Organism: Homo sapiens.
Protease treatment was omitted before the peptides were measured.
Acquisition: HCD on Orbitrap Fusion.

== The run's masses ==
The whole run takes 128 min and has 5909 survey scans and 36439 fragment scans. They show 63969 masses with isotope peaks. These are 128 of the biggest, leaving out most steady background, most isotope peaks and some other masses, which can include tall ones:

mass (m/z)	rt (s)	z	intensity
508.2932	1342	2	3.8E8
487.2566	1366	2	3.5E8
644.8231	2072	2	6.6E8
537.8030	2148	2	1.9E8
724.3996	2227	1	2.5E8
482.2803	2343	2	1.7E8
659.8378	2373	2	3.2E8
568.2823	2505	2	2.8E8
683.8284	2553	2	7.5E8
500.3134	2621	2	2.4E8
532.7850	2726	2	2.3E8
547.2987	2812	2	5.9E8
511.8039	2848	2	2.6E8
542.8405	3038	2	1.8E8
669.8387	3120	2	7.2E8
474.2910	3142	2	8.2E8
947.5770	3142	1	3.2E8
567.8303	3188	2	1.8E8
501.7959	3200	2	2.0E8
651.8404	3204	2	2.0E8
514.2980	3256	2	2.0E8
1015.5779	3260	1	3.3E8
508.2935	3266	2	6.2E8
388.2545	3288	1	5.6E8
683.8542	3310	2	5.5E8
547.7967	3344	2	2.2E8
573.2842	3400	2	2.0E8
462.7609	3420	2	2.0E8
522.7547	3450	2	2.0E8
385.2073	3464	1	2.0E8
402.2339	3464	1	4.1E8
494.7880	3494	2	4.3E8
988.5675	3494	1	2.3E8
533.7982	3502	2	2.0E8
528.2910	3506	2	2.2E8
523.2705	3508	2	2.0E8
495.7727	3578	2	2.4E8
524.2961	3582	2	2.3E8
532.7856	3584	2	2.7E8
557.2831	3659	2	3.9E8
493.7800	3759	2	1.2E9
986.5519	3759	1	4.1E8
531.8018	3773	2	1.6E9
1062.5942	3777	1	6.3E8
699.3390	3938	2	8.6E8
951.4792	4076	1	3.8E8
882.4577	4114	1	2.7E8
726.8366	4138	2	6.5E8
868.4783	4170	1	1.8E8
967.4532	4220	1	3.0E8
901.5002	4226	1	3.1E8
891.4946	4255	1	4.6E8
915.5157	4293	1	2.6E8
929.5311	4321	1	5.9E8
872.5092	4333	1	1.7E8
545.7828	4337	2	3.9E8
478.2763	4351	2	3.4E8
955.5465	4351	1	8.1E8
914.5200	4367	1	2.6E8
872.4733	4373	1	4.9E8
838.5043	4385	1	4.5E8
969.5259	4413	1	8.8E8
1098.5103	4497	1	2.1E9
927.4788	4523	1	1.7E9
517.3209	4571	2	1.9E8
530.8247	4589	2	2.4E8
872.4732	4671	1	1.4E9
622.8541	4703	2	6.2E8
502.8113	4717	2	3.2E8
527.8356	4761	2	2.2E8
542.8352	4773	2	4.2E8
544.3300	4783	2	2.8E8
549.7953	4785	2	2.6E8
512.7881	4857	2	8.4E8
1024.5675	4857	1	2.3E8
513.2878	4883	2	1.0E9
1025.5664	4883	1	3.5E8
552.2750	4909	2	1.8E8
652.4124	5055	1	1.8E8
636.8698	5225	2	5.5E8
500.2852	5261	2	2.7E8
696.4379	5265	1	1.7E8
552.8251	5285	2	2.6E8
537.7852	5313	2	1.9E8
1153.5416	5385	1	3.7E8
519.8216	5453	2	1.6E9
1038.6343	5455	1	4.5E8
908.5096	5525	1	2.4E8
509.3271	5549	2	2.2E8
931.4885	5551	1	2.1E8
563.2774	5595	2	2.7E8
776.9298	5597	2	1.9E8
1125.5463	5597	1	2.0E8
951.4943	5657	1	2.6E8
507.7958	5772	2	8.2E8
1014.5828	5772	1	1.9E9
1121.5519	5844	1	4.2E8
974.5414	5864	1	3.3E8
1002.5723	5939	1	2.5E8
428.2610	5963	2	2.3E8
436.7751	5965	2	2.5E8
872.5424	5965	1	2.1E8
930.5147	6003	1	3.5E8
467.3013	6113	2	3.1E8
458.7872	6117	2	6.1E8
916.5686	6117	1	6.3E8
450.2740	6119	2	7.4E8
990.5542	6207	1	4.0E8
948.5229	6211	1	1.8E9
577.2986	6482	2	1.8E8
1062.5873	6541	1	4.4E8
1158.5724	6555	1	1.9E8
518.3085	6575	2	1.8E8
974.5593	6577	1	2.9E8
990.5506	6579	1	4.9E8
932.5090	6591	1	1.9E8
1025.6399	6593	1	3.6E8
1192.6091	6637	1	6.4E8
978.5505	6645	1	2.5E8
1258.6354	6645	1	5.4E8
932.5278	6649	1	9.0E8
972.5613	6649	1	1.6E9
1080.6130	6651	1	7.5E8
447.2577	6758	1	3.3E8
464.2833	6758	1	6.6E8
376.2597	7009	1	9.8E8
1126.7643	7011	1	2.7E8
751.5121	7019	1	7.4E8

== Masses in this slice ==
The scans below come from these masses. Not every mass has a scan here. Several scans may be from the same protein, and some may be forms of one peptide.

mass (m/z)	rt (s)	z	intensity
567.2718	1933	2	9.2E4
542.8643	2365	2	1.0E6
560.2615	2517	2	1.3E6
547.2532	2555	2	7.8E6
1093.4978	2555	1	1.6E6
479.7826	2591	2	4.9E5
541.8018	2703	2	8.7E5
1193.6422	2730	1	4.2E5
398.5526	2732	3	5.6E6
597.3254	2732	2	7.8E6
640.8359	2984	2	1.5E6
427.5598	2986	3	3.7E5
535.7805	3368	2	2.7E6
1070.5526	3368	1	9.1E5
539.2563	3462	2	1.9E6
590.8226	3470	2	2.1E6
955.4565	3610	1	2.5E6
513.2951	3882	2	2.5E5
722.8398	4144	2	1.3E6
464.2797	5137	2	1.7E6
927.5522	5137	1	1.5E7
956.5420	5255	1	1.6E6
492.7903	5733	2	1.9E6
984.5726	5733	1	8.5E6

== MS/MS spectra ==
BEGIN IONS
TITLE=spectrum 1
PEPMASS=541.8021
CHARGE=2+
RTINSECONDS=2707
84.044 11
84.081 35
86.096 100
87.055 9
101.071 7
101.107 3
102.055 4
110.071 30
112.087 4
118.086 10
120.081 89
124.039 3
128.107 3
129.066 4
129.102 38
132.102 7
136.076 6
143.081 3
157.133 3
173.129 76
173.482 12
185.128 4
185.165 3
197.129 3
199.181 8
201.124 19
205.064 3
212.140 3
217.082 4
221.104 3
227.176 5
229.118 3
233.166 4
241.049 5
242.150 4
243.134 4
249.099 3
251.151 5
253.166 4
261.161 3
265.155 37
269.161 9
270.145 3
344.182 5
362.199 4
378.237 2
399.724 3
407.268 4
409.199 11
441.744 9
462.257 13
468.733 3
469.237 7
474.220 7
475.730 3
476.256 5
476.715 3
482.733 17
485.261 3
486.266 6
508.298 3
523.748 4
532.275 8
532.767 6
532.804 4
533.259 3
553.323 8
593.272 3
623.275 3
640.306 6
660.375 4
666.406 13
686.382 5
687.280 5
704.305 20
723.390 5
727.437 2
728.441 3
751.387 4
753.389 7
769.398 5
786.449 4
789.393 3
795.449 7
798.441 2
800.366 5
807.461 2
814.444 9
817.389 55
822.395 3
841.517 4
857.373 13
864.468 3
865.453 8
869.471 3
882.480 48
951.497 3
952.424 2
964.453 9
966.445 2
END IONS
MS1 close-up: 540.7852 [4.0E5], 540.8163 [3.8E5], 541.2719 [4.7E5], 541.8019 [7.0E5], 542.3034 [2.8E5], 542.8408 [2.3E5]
Suggested sequence: SLSELRQHL, almost certain
Marked peaks: 84.04 (imm(E-H2O)), 86.10 (imm(L/I)), 101.07 (imm(Q)), 102.06 (imm(E)), 110.07 (imm(H)), 112.09 (imm(R-NH3)), 132.10 (y1), 173.13 (a2), 201.12 (b2), 251.15 (y2-H2O), 269.16 (y2), 270.15 (b3-H2O), 441.74 (y7++), 476.26 (b8++), 486.27 (int. SELR), 553.32 (y4), 666.41 (y5), 686.38 (b6), 786.45 (a7), 795.45 (y6), 814.44 (b7), 864.47 (y7-H2O), 865.45 (y7-NH3), 882.48 (y7), 951.50 (b8)

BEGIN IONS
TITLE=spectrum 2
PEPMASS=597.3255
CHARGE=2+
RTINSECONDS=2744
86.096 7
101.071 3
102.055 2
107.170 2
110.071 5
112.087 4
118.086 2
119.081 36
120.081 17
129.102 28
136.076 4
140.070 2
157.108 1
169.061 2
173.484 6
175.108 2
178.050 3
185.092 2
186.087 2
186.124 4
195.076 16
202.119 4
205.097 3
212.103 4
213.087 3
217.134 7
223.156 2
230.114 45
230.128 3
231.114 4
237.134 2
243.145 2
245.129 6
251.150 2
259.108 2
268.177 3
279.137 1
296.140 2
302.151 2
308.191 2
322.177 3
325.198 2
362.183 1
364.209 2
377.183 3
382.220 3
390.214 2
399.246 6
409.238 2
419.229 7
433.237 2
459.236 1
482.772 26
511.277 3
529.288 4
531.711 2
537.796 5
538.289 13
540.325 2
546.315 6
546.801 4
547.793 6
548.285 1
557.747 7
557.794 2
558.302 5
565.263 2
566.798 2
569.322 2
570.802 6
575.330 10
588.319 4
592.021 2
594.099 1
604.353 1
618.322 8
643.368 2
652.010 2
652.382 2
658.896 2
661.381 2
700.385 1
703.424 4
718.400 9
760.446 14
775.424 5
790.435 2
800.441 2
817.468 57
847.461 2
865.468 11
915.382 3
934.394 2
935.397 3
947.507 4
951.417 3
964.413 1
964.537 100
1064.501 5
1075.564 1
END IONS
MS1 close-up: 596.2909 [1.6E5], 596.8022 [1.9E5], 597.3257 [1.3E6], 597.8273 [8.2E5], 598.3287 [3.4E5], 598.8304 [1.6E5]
Suggested sequence: TQFGGKRPFGV, almost certain
Marked peaks: 101.07 (imm(Q)), 112.09 (imm(R-NH3)), 118.09 (y1), 120.08 (imm(F)), 175.11 (y2), 186.12 (int. GK), 202.12 (a2), 205.10 (int. FG), 212.10 (b2-H2O), 213.09 (b2-NH3), 217.13 (int. PF-CO), 230.11 (b2), 243.15 (int. GGK), 245.13 (int. PF), 302.15 (int. PFG), 322.18 (y3), 377.18 (b3), 390.21 (int. FGGK), 399.25 (int. GGKR), 409.24 (y8++), 419.23 (y4), 482.77 (y9++), 538.29 (y10-NH3++), 546.80 (y10++), 558.30 (y5-NH3), 575.33 (y5), 588.32 (precursor-H2O++), 703.42 (y6), 760.45 (y7), 775.42 (b7), 800.44 (y8-NH3), 817.47 (y8), 947.51 (y9-NH3), 964.54 (y9), 1075.56 (y10-NH3)

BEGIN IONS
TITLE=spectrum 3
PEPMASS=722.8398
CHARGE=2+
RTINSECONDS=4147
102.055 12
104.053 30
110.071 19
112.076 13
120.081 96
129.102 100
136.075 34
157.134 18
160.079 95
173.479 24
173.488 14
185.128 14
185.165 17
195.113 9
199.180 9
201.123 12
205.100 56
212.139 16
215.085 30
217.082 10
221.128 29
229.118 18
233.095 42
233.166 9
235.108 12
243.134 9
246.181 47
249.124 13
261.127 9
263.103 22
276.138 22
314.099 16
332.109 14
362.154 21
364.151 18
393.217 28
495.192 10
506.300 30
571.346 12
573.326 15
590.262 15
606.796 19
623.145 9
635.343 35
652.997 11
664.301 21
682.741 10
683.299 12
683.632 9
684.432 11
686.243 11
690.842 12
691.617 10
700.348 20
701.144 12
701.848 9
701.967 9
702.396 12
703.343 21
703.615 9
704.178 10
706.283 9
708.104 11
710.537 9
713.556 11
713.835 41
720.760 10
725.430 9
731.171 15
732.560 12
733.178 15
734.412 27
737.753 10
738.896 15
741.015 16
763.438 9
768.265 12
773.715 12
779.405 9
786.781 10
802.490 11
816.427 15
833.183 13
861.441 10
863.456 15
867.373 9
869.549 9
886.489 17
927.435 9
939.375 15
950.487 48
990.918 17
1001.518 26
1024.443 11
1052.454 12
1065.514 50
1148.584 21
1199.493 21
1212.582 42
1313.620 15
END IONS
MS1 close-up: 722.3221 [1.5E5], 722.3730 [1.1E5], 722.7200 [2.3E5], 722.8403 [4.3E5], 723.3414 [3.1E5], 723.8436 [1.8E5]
Suggested sequence: MTFDSEVELM[Oxidation]KV, almost certain
Marked peaks: 102.06 (imm(E)), 104.05 (imm(M)), 120.08 (imm(F)), 205.10 (a2), 215.09 (b2-H2O), 233.10 (b2), 246.18 (y2), 314.10 (int. DSE-H2O), 332.11 (int. DSE), 362.15 (b3-H2O), 364.15 (int. TFD), 393.22 (y3), 495.19 (b4), 506.30 (y4), 571.35 (y5-CH4SO), 606.80 (y10++), 635.34 (y5), 664.30 (b11++), 690.84 (precursor-CH4SO++), 713.84 (precursor-H2O++), 734.41 (y6), 863.46 (y7), 886.49 (y8-CH4SO), 939.38 (b8), 950.49 (y8), 1001.52 (y9-CH4SO), 1052.45 (b9), 1065.51 (y9), 1148.58 (y10-CH4SO), 1199.49 (b10), 1212.58 (y10), 1313.62 (y11)

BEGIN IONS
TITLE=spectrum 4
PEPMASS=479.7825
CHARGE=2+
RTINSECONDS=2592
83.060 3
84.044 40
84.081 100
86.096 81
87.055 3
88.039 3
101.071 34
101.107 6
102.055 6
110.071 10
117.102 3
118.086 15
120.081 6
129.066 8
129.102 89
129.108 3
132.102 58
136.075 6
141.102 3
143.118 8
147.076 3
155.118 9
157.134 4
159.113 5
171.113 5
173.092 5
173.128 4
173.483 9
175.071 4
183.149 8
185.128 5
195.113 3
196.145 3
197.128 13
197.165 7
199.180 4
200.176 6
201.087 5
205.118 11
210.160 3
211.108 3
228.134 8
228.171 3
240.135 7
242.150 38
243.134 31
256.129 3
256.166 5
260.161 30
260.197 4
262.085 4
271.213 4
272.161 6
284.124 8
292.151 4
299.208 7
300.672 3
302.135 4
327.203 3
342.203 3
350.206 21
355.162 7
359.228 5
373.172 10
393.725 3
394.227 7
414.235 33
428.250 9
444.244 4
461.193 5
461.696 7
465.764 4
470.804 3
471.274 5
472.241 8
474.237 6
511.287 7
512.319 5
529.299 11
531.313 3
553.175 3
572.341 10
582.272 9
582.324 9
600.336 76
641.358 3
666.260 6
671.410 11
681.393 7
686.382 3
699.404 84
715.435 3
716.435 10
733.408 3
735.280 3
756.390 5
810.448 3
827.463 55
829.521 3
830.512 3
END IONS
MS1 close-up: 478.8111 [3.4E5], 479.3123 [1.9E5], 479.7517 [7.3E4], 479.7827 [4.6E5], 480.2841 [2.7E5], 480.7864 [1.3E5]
Suggested sequence: KVAETAVQL, almost certain
Marked peaks: 84.04 (imm(E-H2O)), 84.08 (imm(K-NH3)), 86.10 (imm(L/I)), 101.07 (imm(Q)), 101.11 (a1), 102.06 (imm(E)), 132.10 (y1), 143.12 (int. VA-CO), 171.11 (int. VA), 173.09 (int. TA), 200.18 (a2), 201.09 (int. AE), 210.16 (b2-H2O), 228.13 (int. VQ), 228.17 (b2), 242.15 (y2-H2O), 243.13 (y2-NH3), 260.16 (y2), 271.21 (a3), 272.16 (int. TAV), 284.12 (int. AET-H2O), 299.21 (b3), 300.67 (b6++), 302.14 (int. AET), 342.20 (y3-NH3), 350.21 (b7++), 359.23 (y3), 373.17 (int. AETA), 414.24 (b8++), 428.25 (b4), 471.27 (precursor-NH3++), 511.29 (b5-H2O), 529.30 (b5), 531.31 (y5), 572.34 (a6), 582.32 (b6-H2O), 600.34 (b6), 671.41 (a7), 681.39 (b7-H2O), 699.40 (b7), 827.46 (b8)
Likely co-fragmented peptide: RLLEEDTPRYM[Oxidation]/3 at m/z 480.24, with 512.32 (b4), 582.27 (y4), 641.36 (b5), 756.39 (b6)

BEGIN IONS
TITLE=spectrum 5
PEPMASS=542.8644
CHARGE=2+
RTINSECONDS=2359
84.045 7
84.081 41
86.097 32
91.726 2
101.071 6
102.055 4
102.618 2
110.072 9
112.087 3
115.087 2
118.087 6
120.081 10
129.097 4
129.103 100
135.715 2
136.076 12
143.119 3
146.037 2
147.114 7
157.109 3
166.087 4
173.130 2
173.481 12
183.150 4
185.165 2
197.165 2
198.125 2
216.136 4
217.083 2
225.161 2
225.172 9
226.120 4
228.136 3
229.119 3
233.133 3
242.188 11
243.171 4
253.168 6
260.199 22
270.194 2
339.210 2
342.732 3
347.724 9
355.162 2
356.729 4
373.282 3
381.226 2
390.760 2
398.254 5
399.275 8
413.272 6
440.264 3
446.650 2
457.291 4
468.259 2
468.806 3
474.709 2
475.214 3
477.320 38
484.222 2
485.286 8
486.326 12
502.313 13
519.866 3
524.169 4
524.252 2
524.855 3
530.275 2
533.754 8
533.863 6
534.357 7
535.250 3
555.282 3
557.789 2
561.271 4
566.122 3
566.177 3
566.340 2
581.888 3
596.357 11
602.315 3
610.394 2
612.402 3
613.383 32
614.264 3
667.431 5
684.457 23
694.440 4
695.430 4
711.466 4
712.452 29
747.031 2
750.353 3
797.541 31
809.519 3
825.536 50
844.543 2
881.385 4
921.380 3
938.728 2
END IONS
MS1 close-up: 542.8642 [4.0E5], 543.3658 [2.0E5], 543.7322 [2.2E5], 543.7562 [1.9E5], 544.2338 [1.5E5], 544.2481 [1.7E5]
Suggested sequence: RLQSKVLKL, almost certain
Marked peaks: 84.05 (imm(Q-NH3)), 84.08 (imm(K-NH3)), 86.10 (imm(L/I)), 101.07 (imm(Q)), 112.09 (imm(R-NH3)), 242.19 (y2-H2O), 243.17 (y2-NH3), 253.17 (b2-NH3), 260.20 (y2), 270.19 (b2), 347.72 (b6-H2O++), 356.73 (b6++), 373.28 (y3), 381.23 (b3-NH3), 398.25 (b3), 413.27 (b7++), 457.29 (a4), 468.26 (b4-NH3), 468.81 (b8-NH3++), 477.32 (b8++), 485.29 (b4), 533.86 (precursor-H2O++), 534.36 (precursor-NH3++), 596.36 (b5-NH3), 613.38 (b5), 684.46 (a6), 694.44 (b6-H2O), 695.43 (b6-NH3), 712.45 (b6), 797.54 (a7), 825.54 (b7)

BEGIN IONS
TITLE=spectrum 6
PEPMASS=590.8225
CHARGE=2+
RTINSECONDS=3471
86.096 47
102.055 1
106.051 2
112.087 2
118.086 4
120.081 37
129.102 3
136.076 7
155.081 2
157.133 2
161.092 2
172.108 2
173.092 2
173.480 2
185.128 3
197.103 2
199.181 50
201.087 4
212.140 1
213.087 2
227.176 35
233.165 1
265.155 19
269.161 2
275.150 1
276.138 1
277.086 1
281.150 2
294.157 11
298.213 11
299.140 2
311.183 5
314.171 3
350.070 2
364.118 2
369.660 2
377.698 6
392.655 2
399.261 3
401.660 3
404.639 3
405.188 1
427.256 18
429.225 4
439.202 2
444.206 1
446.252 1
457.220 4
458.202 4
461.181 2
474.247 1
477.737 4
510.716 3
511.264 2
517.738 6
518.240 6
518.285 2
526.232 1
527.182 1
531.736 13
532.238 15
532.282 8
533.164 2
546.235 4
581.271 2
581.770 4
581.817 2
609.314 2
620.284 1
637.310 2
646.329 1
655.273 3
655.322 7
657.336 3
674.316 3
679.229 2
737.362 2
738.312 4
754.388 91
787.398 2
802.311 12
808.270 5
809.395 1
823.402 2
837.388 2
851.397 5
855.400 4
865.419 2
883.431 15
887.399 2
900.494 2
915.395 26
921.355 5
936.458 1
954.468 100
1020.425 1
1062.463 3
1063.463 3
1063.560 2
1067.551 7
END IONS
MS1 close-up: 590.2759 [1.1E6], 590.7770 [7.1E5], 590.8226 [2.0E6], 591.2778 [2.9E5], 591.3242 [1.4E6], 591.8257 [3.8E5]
Suggested sequence: IIAEPGRYYV, almost certain
Marked peaks: 86.10 (imm(L/I)), 102.06 (imm(E)), 112.09 (imm(R-NH3)), 118.09 (y1), 136.08 (imm(Y)), 155.08 (int. PG), 157.13 (int. IA-CO), 173.09 (int. AE-CO), 185.13 (int. IA), 199.18 (a2), 201.09 (int. AE), 227.18 (b2), 281.15 (y2), 298.21 (b3), 311.18 (int. PGR), 314.17 (int. IAE), 377.70 (y6++), 399.26 (a4), 427.26 (b4), 474.25 (int. PGRY), 477.74 (y8++), 532.28 (b9++), 581.82 (precursor-H2O++), 637.31 (int. PGRYY), 657.34 (y5), 737.36 (y6-NH3), 754.39 (y6), 865.42 (y7-H2O), 883.43 (y7), 900.49 (b8), 936.46 (y8-H2O), 954.47 (y8), 1063.56 (b9), 1067.55 (y9)

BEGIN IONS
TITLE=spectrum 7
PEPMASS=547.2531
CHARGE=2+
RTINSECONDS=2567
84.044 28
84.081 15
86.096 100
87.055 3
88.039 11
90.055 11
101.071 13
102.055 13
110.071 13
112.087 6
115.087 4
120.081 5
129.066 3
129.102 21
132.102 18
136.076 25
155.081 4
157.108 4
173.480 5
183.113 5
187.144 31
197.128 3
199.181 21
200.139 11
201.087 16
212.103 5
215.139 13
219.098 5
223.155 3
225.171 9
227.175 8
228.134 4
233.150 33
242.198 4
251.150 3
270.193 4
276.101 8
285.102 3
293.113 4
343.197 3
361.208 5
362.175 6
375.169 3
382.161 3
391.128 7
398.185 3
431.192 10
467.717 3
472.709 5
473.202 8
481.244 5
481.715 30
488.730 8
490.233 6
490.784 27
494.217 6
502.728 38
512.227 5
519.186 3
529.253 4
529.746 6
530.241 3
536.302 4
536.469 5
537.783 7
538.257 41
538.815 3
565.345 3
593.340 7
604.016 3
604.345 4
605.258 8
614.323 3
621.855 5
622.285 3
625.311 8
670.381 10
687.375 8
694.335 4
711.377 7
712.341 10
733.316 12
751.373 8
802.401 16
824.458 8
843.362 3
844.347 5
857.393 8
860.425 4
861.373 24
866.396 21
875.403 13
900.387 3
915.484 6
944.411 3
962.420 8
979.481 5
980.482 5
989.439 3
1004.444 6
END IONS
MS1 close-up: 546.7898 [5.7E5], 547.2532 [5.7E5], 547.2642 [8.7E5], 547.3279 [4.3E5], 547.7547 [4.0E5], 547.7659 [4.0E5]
Suggested sequence: NLM[Oxidation]HISYEA, almost certain
Marked peaks: 84.04 (imm(E-H2O)), 86.10 (imm(L/I)), 87.06 (a1), 90.06 (y1), 102.06 (imm(E)), 110.07 (imm(H)), 136.08 (imm(Y)), 200.14 (a2), 201.09 (y2-H2O), 219.10 (y2), 228.13 (b2), 375.17 (b3), 382.16 (y3), 398.19 (int. LM[Oxidation]H), 490.23 (y8++), 494.22 (b4-H2O), 502.73 (b8++), 512.23 (b4), 625.31 (b5), 694.34 (b6-H2O), 712.34 (b6), 857.39 (b7-H2O), 875.40 (b7), 1004.44 (b8)
Likely co-fragmented peptide: TLM[Oxidation]QDQQTL/2 at m/z 547.26, with 132.10 (y1), 215.14 (b2), 233.15 (y2), 361.21 (y3), 362.18 (b3), 605.26 (b5), 733.32 (b6), 861.37 (b7), 962.42 (b8)

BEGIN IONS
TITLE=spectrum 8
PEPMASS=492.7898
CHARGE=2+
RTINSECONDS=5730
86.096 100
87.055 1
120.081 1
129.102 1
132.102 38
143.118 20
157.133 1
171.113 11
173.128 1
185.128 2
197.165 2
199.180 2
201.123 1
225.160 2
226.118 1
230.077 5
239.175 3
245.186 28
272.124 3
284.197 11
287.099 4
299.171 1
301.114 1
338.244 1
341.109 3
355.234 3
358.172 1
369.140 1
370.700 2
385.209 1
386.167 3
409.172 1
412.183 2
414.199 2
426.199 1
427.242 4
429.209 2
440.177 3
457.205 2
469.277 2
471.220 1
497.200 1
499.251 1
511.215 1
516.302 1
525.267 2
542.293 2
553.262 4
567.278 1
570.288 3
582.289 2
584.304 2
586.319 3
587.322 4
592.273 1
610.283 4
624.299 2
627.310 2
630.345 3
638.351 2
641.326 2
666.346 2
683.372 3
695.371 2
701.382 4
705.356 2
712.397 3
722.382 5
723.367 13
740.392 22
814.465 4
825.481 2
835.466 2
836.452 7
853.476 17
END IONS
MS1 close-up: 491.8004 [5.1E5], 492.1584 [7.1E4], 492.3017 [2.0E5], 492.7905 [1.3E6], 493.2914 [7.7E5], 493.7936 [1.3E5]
Suggested sequence: GILANDGVLL, almost certain
Marked peaks: 86.10 (imm(L/I)), 87.06 (imm(N)), 132.10 (y1), 143.12 (a2), 157.13 (int. LA-CO), 171.11 (b2), 185.13 (int. LA), 230.08 (int. ND), 245.19 (y2), 272.12 (int. DGV), 284.20 (b3), 287.10 (int. NDG), 299.17 (int. LAN), 301.11 (int. AND), 355.23 (b4), 385.21 (int. DGVL), 386.17 (int. NDGV), 414.20 (int. LAND), 469.28 (b5), 516.30 (y5), 567.28 (b6-NH3), 584.30 (b6), 624.30 (b7-NH3), 630.35 (y6), 641.33 (b7), 683.37 (y7-H2O), 701.38 (y7), 712.40 (a8), 722.38 (b8-H2O), 723.37 (b8-NH3), 740.39 (b8), 814.47 (y8), 825.48 (a9), 835.47 (b9-H2O), 836.45 (b9-NH3), 853.48 (b9)

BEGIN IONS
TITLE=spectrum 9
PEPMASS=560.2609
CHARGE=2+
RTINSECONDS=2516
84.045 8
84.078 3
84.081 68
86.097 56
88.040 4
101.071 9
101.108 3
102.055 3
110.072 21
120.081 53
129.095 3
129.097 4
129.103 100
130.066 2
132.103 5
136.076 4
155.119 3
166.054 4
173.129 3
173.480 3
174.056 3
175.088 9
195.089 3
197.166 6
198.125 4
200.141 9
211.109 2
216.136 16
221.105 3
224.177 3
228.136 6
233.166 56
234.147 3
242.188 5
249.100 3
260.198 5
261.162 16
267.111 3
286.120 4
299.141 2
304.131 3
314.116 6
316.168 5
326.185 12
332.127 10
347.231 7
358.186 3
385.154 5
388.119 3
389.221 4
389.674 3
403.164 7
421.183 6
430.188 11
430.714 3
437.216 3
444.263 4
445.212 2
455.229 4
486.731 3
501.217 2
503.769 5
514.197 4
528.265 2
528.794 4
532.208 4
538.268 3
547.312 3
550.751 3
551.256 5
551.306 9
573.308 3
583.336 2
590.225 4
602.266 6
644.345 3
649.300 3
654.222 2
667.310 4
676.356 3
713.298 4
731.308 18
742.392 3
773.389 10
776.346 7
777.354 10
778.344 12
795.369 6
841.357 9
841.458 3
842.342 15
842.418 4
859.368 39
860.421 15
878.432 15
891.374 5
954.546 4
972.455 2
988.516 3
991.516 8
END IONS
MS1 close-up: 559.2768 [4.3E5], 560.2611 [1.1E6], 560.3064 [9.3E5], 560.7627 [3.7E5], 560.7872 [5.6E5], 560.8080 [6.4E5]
Suggested sequence: FIQEM[Oxidation]EHGI, almost certain
Marked peaks: 84.05 (imm(E-H2O)), 86.10 (imm(L/I)), 101.07 (imm(Q)), 102.06 (imm(E)), 110.07 (imm(H)), 120.08 (imm(F)), 132.10 (y1), 233.17 (a2), 261.16 (b2), 326.19 (y3), 389.22 (b3), 421.18 (y7-H2O++), 430.19 (y7++), 437.22 (y4-H2O), 455.23 (y4), 486.73 (y8++), 528.27 (precursor-CH4SO++), 538.27 (y5-CH4SO), 551.26 (precursor-H2O++), 602.27 (y5), 667.31 (y6-CH4SO), 713.30 (y6-H2O), 731.31 (y6), 795.37 (y7-CH4SO), 841.36 (y7-H2O), 842.34 (y7-NH3), 859.37 (y7), 972.46 (y8)

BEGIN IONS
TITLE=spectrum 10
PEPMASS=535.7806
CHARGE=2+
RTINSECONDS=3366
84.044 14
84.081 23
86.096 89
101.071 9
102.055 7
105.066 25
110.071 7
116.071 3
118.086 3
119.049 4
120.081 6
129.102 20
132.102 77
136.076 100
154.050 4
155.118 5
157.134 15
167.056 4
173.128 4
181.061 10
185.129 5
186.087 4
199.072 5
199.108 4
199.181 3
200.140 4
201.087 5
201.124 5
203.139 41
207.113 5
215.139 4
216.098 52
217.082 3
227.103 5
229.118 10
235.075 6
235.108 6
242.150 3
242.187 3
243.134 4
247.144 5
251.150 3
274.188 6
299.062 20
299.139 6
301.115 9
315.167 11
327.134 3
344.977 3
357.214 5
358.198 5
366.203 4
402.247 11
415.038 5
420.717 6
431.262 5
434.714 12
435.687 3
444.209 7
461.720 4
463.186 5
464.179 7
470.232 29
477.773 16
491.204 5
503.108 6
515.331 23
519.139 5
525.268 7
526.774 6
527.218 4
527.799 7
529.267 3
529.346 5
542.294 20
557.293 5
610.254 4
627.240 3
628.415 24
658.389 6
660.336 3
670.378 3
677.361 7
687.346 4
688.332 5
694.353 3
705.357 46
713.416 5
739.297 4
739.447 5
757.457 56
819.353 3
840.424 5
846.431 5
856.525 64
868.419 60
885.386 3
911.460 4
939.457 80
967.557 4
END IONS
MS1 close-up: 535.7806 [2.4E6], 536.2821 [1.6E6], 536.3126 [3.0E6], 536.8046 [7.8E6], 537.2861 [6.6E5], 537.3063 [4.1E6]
Suggested sequence: KLDGQYYAI, almost certain
Marked peaks: 84.04 (imm(Q-NH3)), 84.08 (imm(K-NH3)), 86.10 (imm(L/I)), 101.07 (imm(Q)), 132.10 (y1), 136.08 (imm(Y)), 185.13 (y2-H2O), 186.09 (int. GQ), 199.11 (b4-NH3++), 201.12 (int. LD-CO), 203.14 (y2), 207.11 (int. YA-CO), 229.12 (int. LD), 235.11 (int. YA), 242.19 (b2), 299.14 (int. YY-CO), 301.12 (int. DGQ), 327.13 (int. YY), 357.21 (b3), 366.20 (y3), 434.71 (b7++), 461.72 (b8-NH3++), 464.18 (int. DGQY), 470.23 (b8++), 525.27 (b5-NH3), 526.77 (precursor-H2O++), 529.27 (y4), 542.29 (b5), 677.36 (a6), 687.35 (b6-H2O), 688.33 (b6-NH3), 705.36 (b6), 840.42 (a7), 868.42 (b7), 911.46 (a8), 939.46 (b8)
Likely co-fragmented peptide: SQVEILQRV/2 at m/z 536.31, with 118.09 (y1), 216.10 (b2), 274.19 (y2), 315.17 (b3), 402.25 (y3), 444.21 (b4), 515.33 (y4), 557.29 (b5), 628.42 (y5), 670.38 (b6), 757.46 (y6), 856.53 (y7)

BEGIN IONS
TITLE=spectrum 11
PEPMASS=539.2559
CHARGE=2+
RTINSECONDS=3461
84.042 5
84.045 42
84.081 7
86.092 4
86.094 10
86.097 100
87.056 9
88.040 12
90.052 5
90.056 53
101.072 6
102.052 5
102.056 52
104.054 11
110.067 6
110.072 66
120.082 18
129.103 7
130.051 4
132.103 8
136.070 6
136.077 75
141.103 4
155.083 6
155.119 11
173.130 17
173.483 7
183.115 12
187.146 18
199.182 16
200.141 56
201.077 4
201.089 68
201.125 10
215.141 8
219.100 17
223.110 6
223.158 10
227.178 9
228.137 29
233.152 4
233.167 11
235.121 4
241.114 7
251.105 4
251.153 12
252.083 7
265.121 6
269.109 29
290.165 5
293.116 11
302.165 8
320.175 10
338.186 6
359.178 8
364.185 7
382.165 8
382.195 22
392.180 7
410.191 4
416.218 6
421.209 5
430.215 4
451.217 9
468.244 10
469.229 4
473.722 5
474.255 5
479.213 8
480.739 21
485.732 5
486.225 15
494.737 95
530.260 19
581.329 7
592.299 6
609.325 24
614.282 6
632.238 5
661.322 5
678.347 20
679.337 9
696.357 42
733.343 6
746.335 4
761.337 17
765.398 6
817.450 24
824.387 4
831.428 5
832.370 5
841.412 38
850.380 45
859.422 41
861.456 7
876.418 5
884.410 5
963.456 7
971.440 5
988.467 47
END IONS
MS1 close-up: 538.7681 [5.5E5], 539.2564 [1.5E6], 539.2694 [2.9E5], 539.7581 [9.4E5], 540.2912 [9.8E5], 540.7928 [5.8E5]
Compared with scan 7, the neutral mass is about 15.99 Da lighter. The peaks in common include scan 7's b2, y1, y2 and y3. Moved by the same mass: that scan's b3 to 359.18, b5 to 609.33, b6 to 696.36, b7 to 859.42, b8 to 988.47.
Suggested sequence: NLMHISYEA, almost certain
Marked peaks: 84.05 (imm(E-H2O)), 86.10 (imm(L/I)), 87.06 (a1), 90.06 (y1), 102.06 (imm(E)), 104.05 (imm(M)), 110.07 (imm(H)), 136.08 (imm(Y)), 173.13 (int. IS-CO), 183.12 (int. IS-H2O), 200.14 (a2), 201.09 (y2-H2O), 201.13 (int. IS), 219.10 (y2), 223.11 (int. SY-CO), 223.16 (int. HI-CO), 228.14 (b2), 241.11 (int. MH-CO), 251.11 (int. SY), 251.15 (int. HI), 265.12 (int. YE-CO), 269.11 (int. MH), 293.12 (int. YE), 320.18 (int. HIS-H2O), 338.19 (int. HIS), 359.18 (b3), 382.17 (y3), 382.20 (int. LMH), 421.21 (b7-H2O++), 430.22 (b7++), 469.23 (int. MHIS), 479.21 (b4-NH3), 485.73 (b8-H2O++), 486.23 (b8-NH3++), 494.74 (b8++), 530.26 (precursor-H2O++), 581.33 (a5), 592.30 (b5-NH3), 609.33 (b5), 678.35 (b6-H2O), 696.36 (b6), 831.43 (a7), 832.37 (y7-H2O), 841.41 (b7-H2O), 850.38 (y7), 859.42 (b7), 971.44 (b8-NH3), 988.47 (b8)

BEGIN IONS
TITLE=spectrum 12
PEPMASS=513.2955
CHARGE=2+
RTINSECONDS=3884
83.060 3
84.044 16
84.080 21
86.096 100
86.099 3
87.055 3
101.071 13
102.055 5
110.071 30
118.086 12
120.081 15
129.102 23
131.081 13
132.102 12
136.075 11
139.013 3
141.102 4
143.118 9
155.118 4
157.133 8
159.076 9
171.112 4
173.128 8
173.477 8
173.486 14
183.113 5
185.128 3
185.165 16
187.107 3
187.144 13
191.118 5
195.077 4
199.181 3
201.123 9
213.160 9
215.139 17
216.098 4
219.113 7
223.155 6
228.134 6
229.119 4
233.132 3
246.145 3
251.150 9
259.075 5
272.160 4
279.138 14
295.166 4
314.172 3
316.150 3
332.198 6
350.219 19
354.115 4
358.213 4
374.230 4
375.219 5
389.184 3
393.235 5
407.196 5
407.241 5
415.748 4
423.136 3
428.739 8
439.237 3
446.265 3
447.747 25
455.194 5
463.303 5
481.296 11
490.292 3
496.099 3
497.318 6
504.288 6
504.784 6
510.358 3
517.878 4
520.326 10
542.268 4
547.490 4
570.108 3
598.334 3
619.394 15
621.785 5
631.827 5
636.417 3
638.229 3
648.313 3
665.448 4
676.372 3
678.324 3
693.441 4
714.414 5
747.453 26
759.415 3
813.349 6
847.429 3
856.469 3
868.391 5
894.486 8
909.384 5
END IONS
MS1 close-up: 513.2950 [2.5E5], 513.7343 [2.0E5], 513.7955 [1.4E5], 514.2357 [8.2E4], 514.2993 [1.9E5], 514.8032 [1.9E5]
Suggested sequence: VLHLGVQM[Oxidation]L, almost certain
Marked peaks: 84.04 (imm(Q-NH3)), 86.10 (imm(L/I)), 101.07 (imm(Q)), 110.07 (imm(H)), 132.10 (y1), 185.17 (a2), 213.16 (b2), 215.14 (y2-CH4SO), 279.14 (y2), 350.22 (b3), 374.23 (b7++), 389.18 (y3-H2O), 407.20 (y3), 407.24 (int. HLGV), 439.24 (b8-NH3++), 447.75 (b8++), 463.30 (b4), 481.30 (precursor-CH4SO++), 504.29 (precursor-H2O++), 504.78 (precursor-NH3++), 520.33 (b5), 619.39 (b6), 676.37 (y6), 747.45 (b7), 894.49 (b8)

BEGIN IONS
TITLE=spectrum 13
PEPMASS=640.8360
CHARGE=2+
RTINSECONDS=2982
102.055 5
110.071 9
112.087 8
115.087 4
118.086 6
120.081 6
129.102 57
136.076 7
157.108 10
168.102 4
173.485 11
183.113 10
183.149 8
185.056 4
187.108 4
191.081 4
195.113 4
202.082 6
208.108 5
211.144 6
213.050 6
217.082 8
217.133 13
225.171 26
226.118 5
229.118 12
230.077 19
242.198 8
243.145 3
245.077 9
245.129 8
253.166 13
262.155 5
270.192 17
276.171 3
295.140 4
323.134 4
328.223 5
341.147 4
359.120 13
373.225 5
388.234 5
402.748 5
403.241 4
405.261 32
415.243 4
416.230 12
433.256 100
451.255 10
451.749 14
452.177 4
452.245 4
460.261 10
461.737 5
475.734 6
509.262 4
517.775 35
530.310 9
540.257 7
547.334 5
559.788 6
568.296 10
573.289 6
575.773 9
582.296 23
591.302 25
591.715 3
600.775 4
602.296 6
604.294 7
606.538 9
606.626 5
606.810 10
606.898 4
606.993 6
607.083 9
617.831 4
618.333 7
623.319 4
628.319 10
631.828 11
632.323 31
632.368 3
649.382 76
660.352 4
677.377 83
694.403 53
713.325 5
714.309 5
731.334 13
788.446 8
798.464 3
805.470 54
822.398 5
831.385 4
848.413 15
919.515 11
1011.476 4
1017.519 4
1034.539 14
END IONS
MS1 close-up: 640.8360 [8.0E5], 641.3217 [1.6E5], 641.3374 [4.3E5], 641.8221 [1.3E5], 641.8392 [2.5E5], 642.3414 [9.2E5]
Suggested sequence: RLYPFKNDEV, almost certain
Marked peaks: 102.06 (imm(E)), 112.09 (imm(R-NH3)), 118.09 (y1), 120.08 (imm(F)), 136.08 (imm(Y)), 202.08 (int. ND-CO), 217.08 (int. DE-CO), 217.13 (int. PF-CO), 229.12 (y2-H2O), 230.08 (int. ND), 242.20 (a2), 243.15 (int. KN), 245.08 (int. DE), 245.13 (int. PF), 253.17 (b2-NH3), 270.19 (b2), 276.17 (int. FK), 359.12 (int. NDE), 373.23 (int. PFK), 403.24 (b6++), 405.26 (a3), 415.24 (b3-H2O), 416.23 (b3-NH3), 433.26 (b3), 451.26 (b7-H2O++), 451.75 (b7-NH3++), 460.26 (b7++), 509.26 (b8-NH3++), 517.78 (b8++), 530.31 (b4), 573.29 (b9-H2O++), 582.30 (b9++), 602.30 (int. PFKND), 604.29 (y5), 631.83 (precursor-H2O++), 632.32 (precursor-NH3++), 649.38 (a5), 660.35 (b5-NH3), 677.38 (b5), 731.33 (int. PFKNDE), 788.45 (b6-NH3), 805.47 (b6), 831.39 (y7-NH3), 848.41 (y7), 919.52 (b7), 1011.48 (y8), 1017.52 (b8-NH3), 1034.54 (b8)

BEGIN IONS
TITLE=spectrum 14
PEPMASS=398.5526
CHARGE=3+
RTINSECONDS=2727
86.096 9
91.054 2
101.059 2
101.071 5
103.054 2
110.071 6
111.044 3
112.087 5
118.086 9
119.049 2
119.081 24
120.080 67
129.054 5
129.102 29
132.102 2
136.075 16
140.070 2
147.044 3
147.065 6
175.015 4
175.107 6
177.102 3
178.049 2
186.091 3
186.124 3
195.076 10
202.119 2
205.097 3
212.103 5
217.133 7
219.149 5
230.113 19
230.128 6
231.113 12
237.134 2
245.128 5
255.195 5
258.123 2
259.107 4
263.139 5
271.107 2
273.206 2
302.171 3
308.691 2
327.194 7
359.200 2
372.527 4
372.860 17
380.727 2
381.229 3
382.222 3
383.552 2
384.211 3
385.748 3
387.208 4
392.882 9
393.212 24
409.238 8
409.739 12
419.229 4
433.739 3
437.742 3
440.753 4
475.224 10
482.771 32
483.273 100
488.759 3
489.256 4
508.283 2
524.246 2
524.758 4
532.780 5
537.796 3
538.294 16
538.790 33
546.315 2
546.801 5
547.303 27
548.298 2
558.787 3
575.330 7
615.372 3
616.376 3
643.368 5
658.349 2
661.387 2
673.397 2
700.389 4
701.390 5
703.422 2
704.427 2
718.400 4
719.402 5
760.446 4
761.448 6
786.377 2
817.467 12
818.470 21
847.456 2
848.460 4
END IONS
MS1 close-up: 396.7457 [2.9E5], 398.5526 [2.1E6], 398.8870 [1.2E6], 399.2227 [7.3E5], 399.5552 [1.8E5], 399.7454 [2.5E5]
Same neutral mass as scan 2, in a different charge state and at about the same time. The peaks in common include that scan's y4, y5, y6, y7, y8, y8++, y9++ and y10++.
Suggested sequence: TQFGGKRPFGV, almost certain
Marked peaks: 101.07 (imm(Q)), 112.09 (imm(R-NH3)), 118.09 (y1), 120.08 (imm(F)), 175.11 (y2), 202.12 (a2), 212.10 (b2-H2O), 230.11 (b2), 380.73 (y7++), 409.24 (y8++), 419.23 (y4), 482.77 (y9++), 538.79 (b10++), 546.80 (y10++), 575.33 (y5), 703.42 (y6), 760.45 (y7), 817.47 (y8)

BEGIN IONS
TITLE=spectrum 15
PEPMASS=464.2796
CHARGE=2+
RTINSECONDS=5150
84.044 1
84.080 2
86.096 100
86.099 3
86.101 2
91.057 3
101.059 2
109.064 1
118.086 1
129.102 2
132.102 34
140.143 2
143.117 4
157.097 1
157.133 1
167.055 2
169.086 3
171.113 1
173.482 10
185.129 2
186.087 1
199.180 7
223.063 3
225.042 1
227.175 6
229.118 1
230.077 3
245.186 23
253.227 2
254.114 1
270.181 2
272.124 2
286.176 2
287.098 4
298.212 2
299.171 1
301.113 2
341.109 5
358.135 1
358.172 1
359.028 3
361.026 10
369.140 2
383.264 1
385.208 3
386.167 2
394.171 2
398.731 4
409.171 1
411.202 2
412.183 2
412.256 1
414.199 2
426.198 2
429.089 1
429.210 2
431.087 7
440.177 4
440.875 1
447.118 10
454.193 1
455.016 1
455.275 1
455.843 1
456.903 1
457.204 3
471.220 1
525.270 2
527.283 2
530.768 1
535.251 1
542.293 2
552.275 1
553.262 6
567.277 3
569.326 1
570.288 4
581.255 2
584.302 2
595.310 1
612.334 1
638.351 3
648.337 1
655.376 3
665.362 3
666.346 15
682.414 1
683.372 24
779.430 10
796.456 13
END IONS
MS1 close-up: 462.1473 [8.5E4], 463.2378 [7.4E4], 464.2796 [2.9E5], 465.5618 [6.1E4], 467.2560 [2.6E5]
Compared with scan 8, this peptide measures about 57.02 Da lighter. Recurring here: that scan's y1 and y2. Shifted by that mass: that scan's b3 to 227.18 (b2 here), b4 to 298.21 (b3 here), b5 to 412.26 (b4 here), b6 to 527.28 (b5 here), b7 to 584.30 (b6 here).
Suggested sequence: ILANDGVLL, almost certain
Marked peaks: 86.10 (imm(L/I)), 129.10 (int. GV-CO), 132.10 (y1), 157.10 (int. GV), 157.13 (int. LA-CO), 185.13 (int. LA), 186.09 (int. AN), 199.18 (a2), 227.18 (b2), 230.08 (int. ND), 245.19 (y2), 270.18 (int. GVL), 272.12 (int. DGV), 287.10 (int. NDG), 298.21 (b3), 299.17 (int. LAN), 301.11 (int. AND), 358.14 (int. ANDG), 383.26 (y4-H2O), 385.21 (int. DGVL), 386.17 (int. NDGV), 412.26 (b4), 414.20 (int. LAND), 455.28 (precursor-H2O++), 527.28 (b5), 567.28 (b6-NH3), 584.30 (b6), 612.33 (y6-H2O), 655.38 (a7), 665.36 (b7-H2O), 666.35 (b7-NH3), 683.37 (b7), 779.43 (b8-NH3), 796.46 (b8)

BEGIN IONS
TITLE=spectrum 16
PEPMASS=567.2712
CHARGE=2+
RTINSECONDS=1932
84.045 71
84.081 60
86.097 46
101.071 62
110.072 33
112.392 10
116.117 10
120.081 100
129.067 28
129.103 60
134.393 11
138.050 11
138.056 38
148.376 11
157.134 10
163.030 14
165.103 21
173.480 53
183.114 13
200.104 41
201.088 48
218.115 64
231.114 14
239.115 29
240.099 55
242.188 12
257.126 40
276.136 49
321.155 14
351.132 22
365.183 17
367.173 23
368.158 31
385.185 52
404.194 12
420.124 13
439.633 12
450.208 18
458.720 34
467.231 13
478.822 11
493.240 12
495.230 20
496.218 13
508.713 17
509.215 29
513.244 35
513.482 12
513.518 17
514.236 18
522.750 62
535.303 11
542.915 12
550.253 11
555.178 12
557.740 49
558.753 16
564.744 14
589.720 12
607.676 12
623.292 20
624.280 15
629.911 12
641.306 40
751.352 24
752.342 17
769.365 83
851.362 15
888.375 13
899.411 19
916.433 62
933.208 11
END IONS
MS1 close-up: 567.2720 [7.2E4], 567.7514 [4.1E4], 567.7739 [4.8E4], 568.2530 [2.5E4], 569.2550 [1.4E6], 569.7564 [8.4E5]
Suggested sequence: QQQQQQFQA, almost certain
Marked peaks: 84.05 (imm(Q-NH3)), 101.07 (a1), 120.08 (imm(F)), 200.10 (y2-H2O), 201.09 (y2-NH3), 218.12 (y2), 239.12 (b2-H2O), 240.10 (b2-NH3), 257.13 (b2), 276.14 (int. QF), 365.18 (y3), 367.17 (b3-H2O), 368.16 (b3-NH3), 385.19 (b3), 404.19 (int. QQF), 493.24 (y4), 495.23 (b4-H2O), 496.22 (b4-NH3), 513.24 (b4), 623.29 (b5-H2O), 624.28 (b5-NH3), 641.31 (b5), 751.35 (b6-H2O), 752.34 (b6-NH3), 769.37 (b6), 899.41 (b7-NH3), 916.43 (b7)

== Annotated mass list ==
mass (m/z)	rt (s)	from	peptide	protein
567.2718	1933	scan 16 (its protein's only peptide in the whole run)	QQQQQQFQA	MED15 (rests on one peptide)
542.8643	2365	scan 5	RLQSKVLKL	ETF1
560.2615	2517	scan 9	FIQEM[Oxidation]EHGI	TAP2
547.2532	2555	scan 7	NLM[Oxidation]HISYEA	ASS1
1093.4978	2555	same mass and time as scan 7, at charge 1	NLM[Oxidation]HISYEA	ASS1
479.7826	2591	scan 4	KVAETAVQL	ETF1
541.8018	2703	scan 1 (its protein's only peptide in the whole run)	SLSELRQHL	MTCL3 (rests on one peptide)
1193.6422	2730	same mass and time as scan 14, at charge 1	TQFGGKRPFGV	PSMA4
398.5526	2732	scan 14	TQFGGKRPFGV	PSMA4
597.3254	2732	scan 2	TQFGGKRPFGV	PSMA4
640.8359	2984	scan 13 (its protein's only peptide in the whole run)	RLYPFKNDEV	SNIP1 (rests on one peptide)
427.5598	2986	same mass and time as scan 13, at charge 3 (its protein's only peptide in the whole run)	RLYPFKNDEV	SNIP1 (rests on one peptide)
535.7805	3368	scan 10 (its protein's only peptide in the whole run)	KLDGQYYAI	EIF2AK1 (rests on one peptide)
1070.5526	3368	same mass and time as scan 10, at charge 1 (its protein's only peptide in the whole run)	KLDGQYYAI	EIF2AK1 (rests on one peptide)
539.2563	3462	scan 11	NLMHISYEA	ASS1
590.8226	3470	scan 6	IIAEPGRYYV	ODC1
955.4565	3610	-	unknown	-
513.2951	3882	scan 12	VLHLGVQM[Oxidation]L	TAP2
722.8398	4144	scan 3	MTFDSEVELM[Oxidation]KV	ODC1
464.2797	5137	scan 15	ILANDGVLL	PSMA4
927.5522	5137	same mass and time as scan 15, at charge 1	ILANDGVLL	PSMA4
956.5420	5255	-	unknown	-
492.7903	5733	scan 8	GILANDGVLL	PSMA4
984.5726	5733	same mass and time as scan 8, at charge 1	GILANDGVLL	PSMA4

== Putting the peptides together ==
- Scans 2, 8, 14 and 15: 3 peptides of Proteasome subunit alpha type-4 (PSMA4, P25789). These scans cover residues 36-45 and 122-132 of its 261 residues.
- Scans 3 and 6: 2 peptides of Ornithine decarboxylase (ODC1, P11926). These scans cover residues 131-142 and 271-280 of its 461 residues.
- Scans 4 and 5: 2 peptides of Eukaryotic peptide chain release factor subunit 1 (ETF1, P62495). These scans cover residues 204-212 and 245-253 of its 437 residues.
- Scans 9 and 12: 2 peptides of Antigen peptide transporter 2 (TAP2, Q03519). These scans cover residues 382-390 and 588-596 of its 686 residues.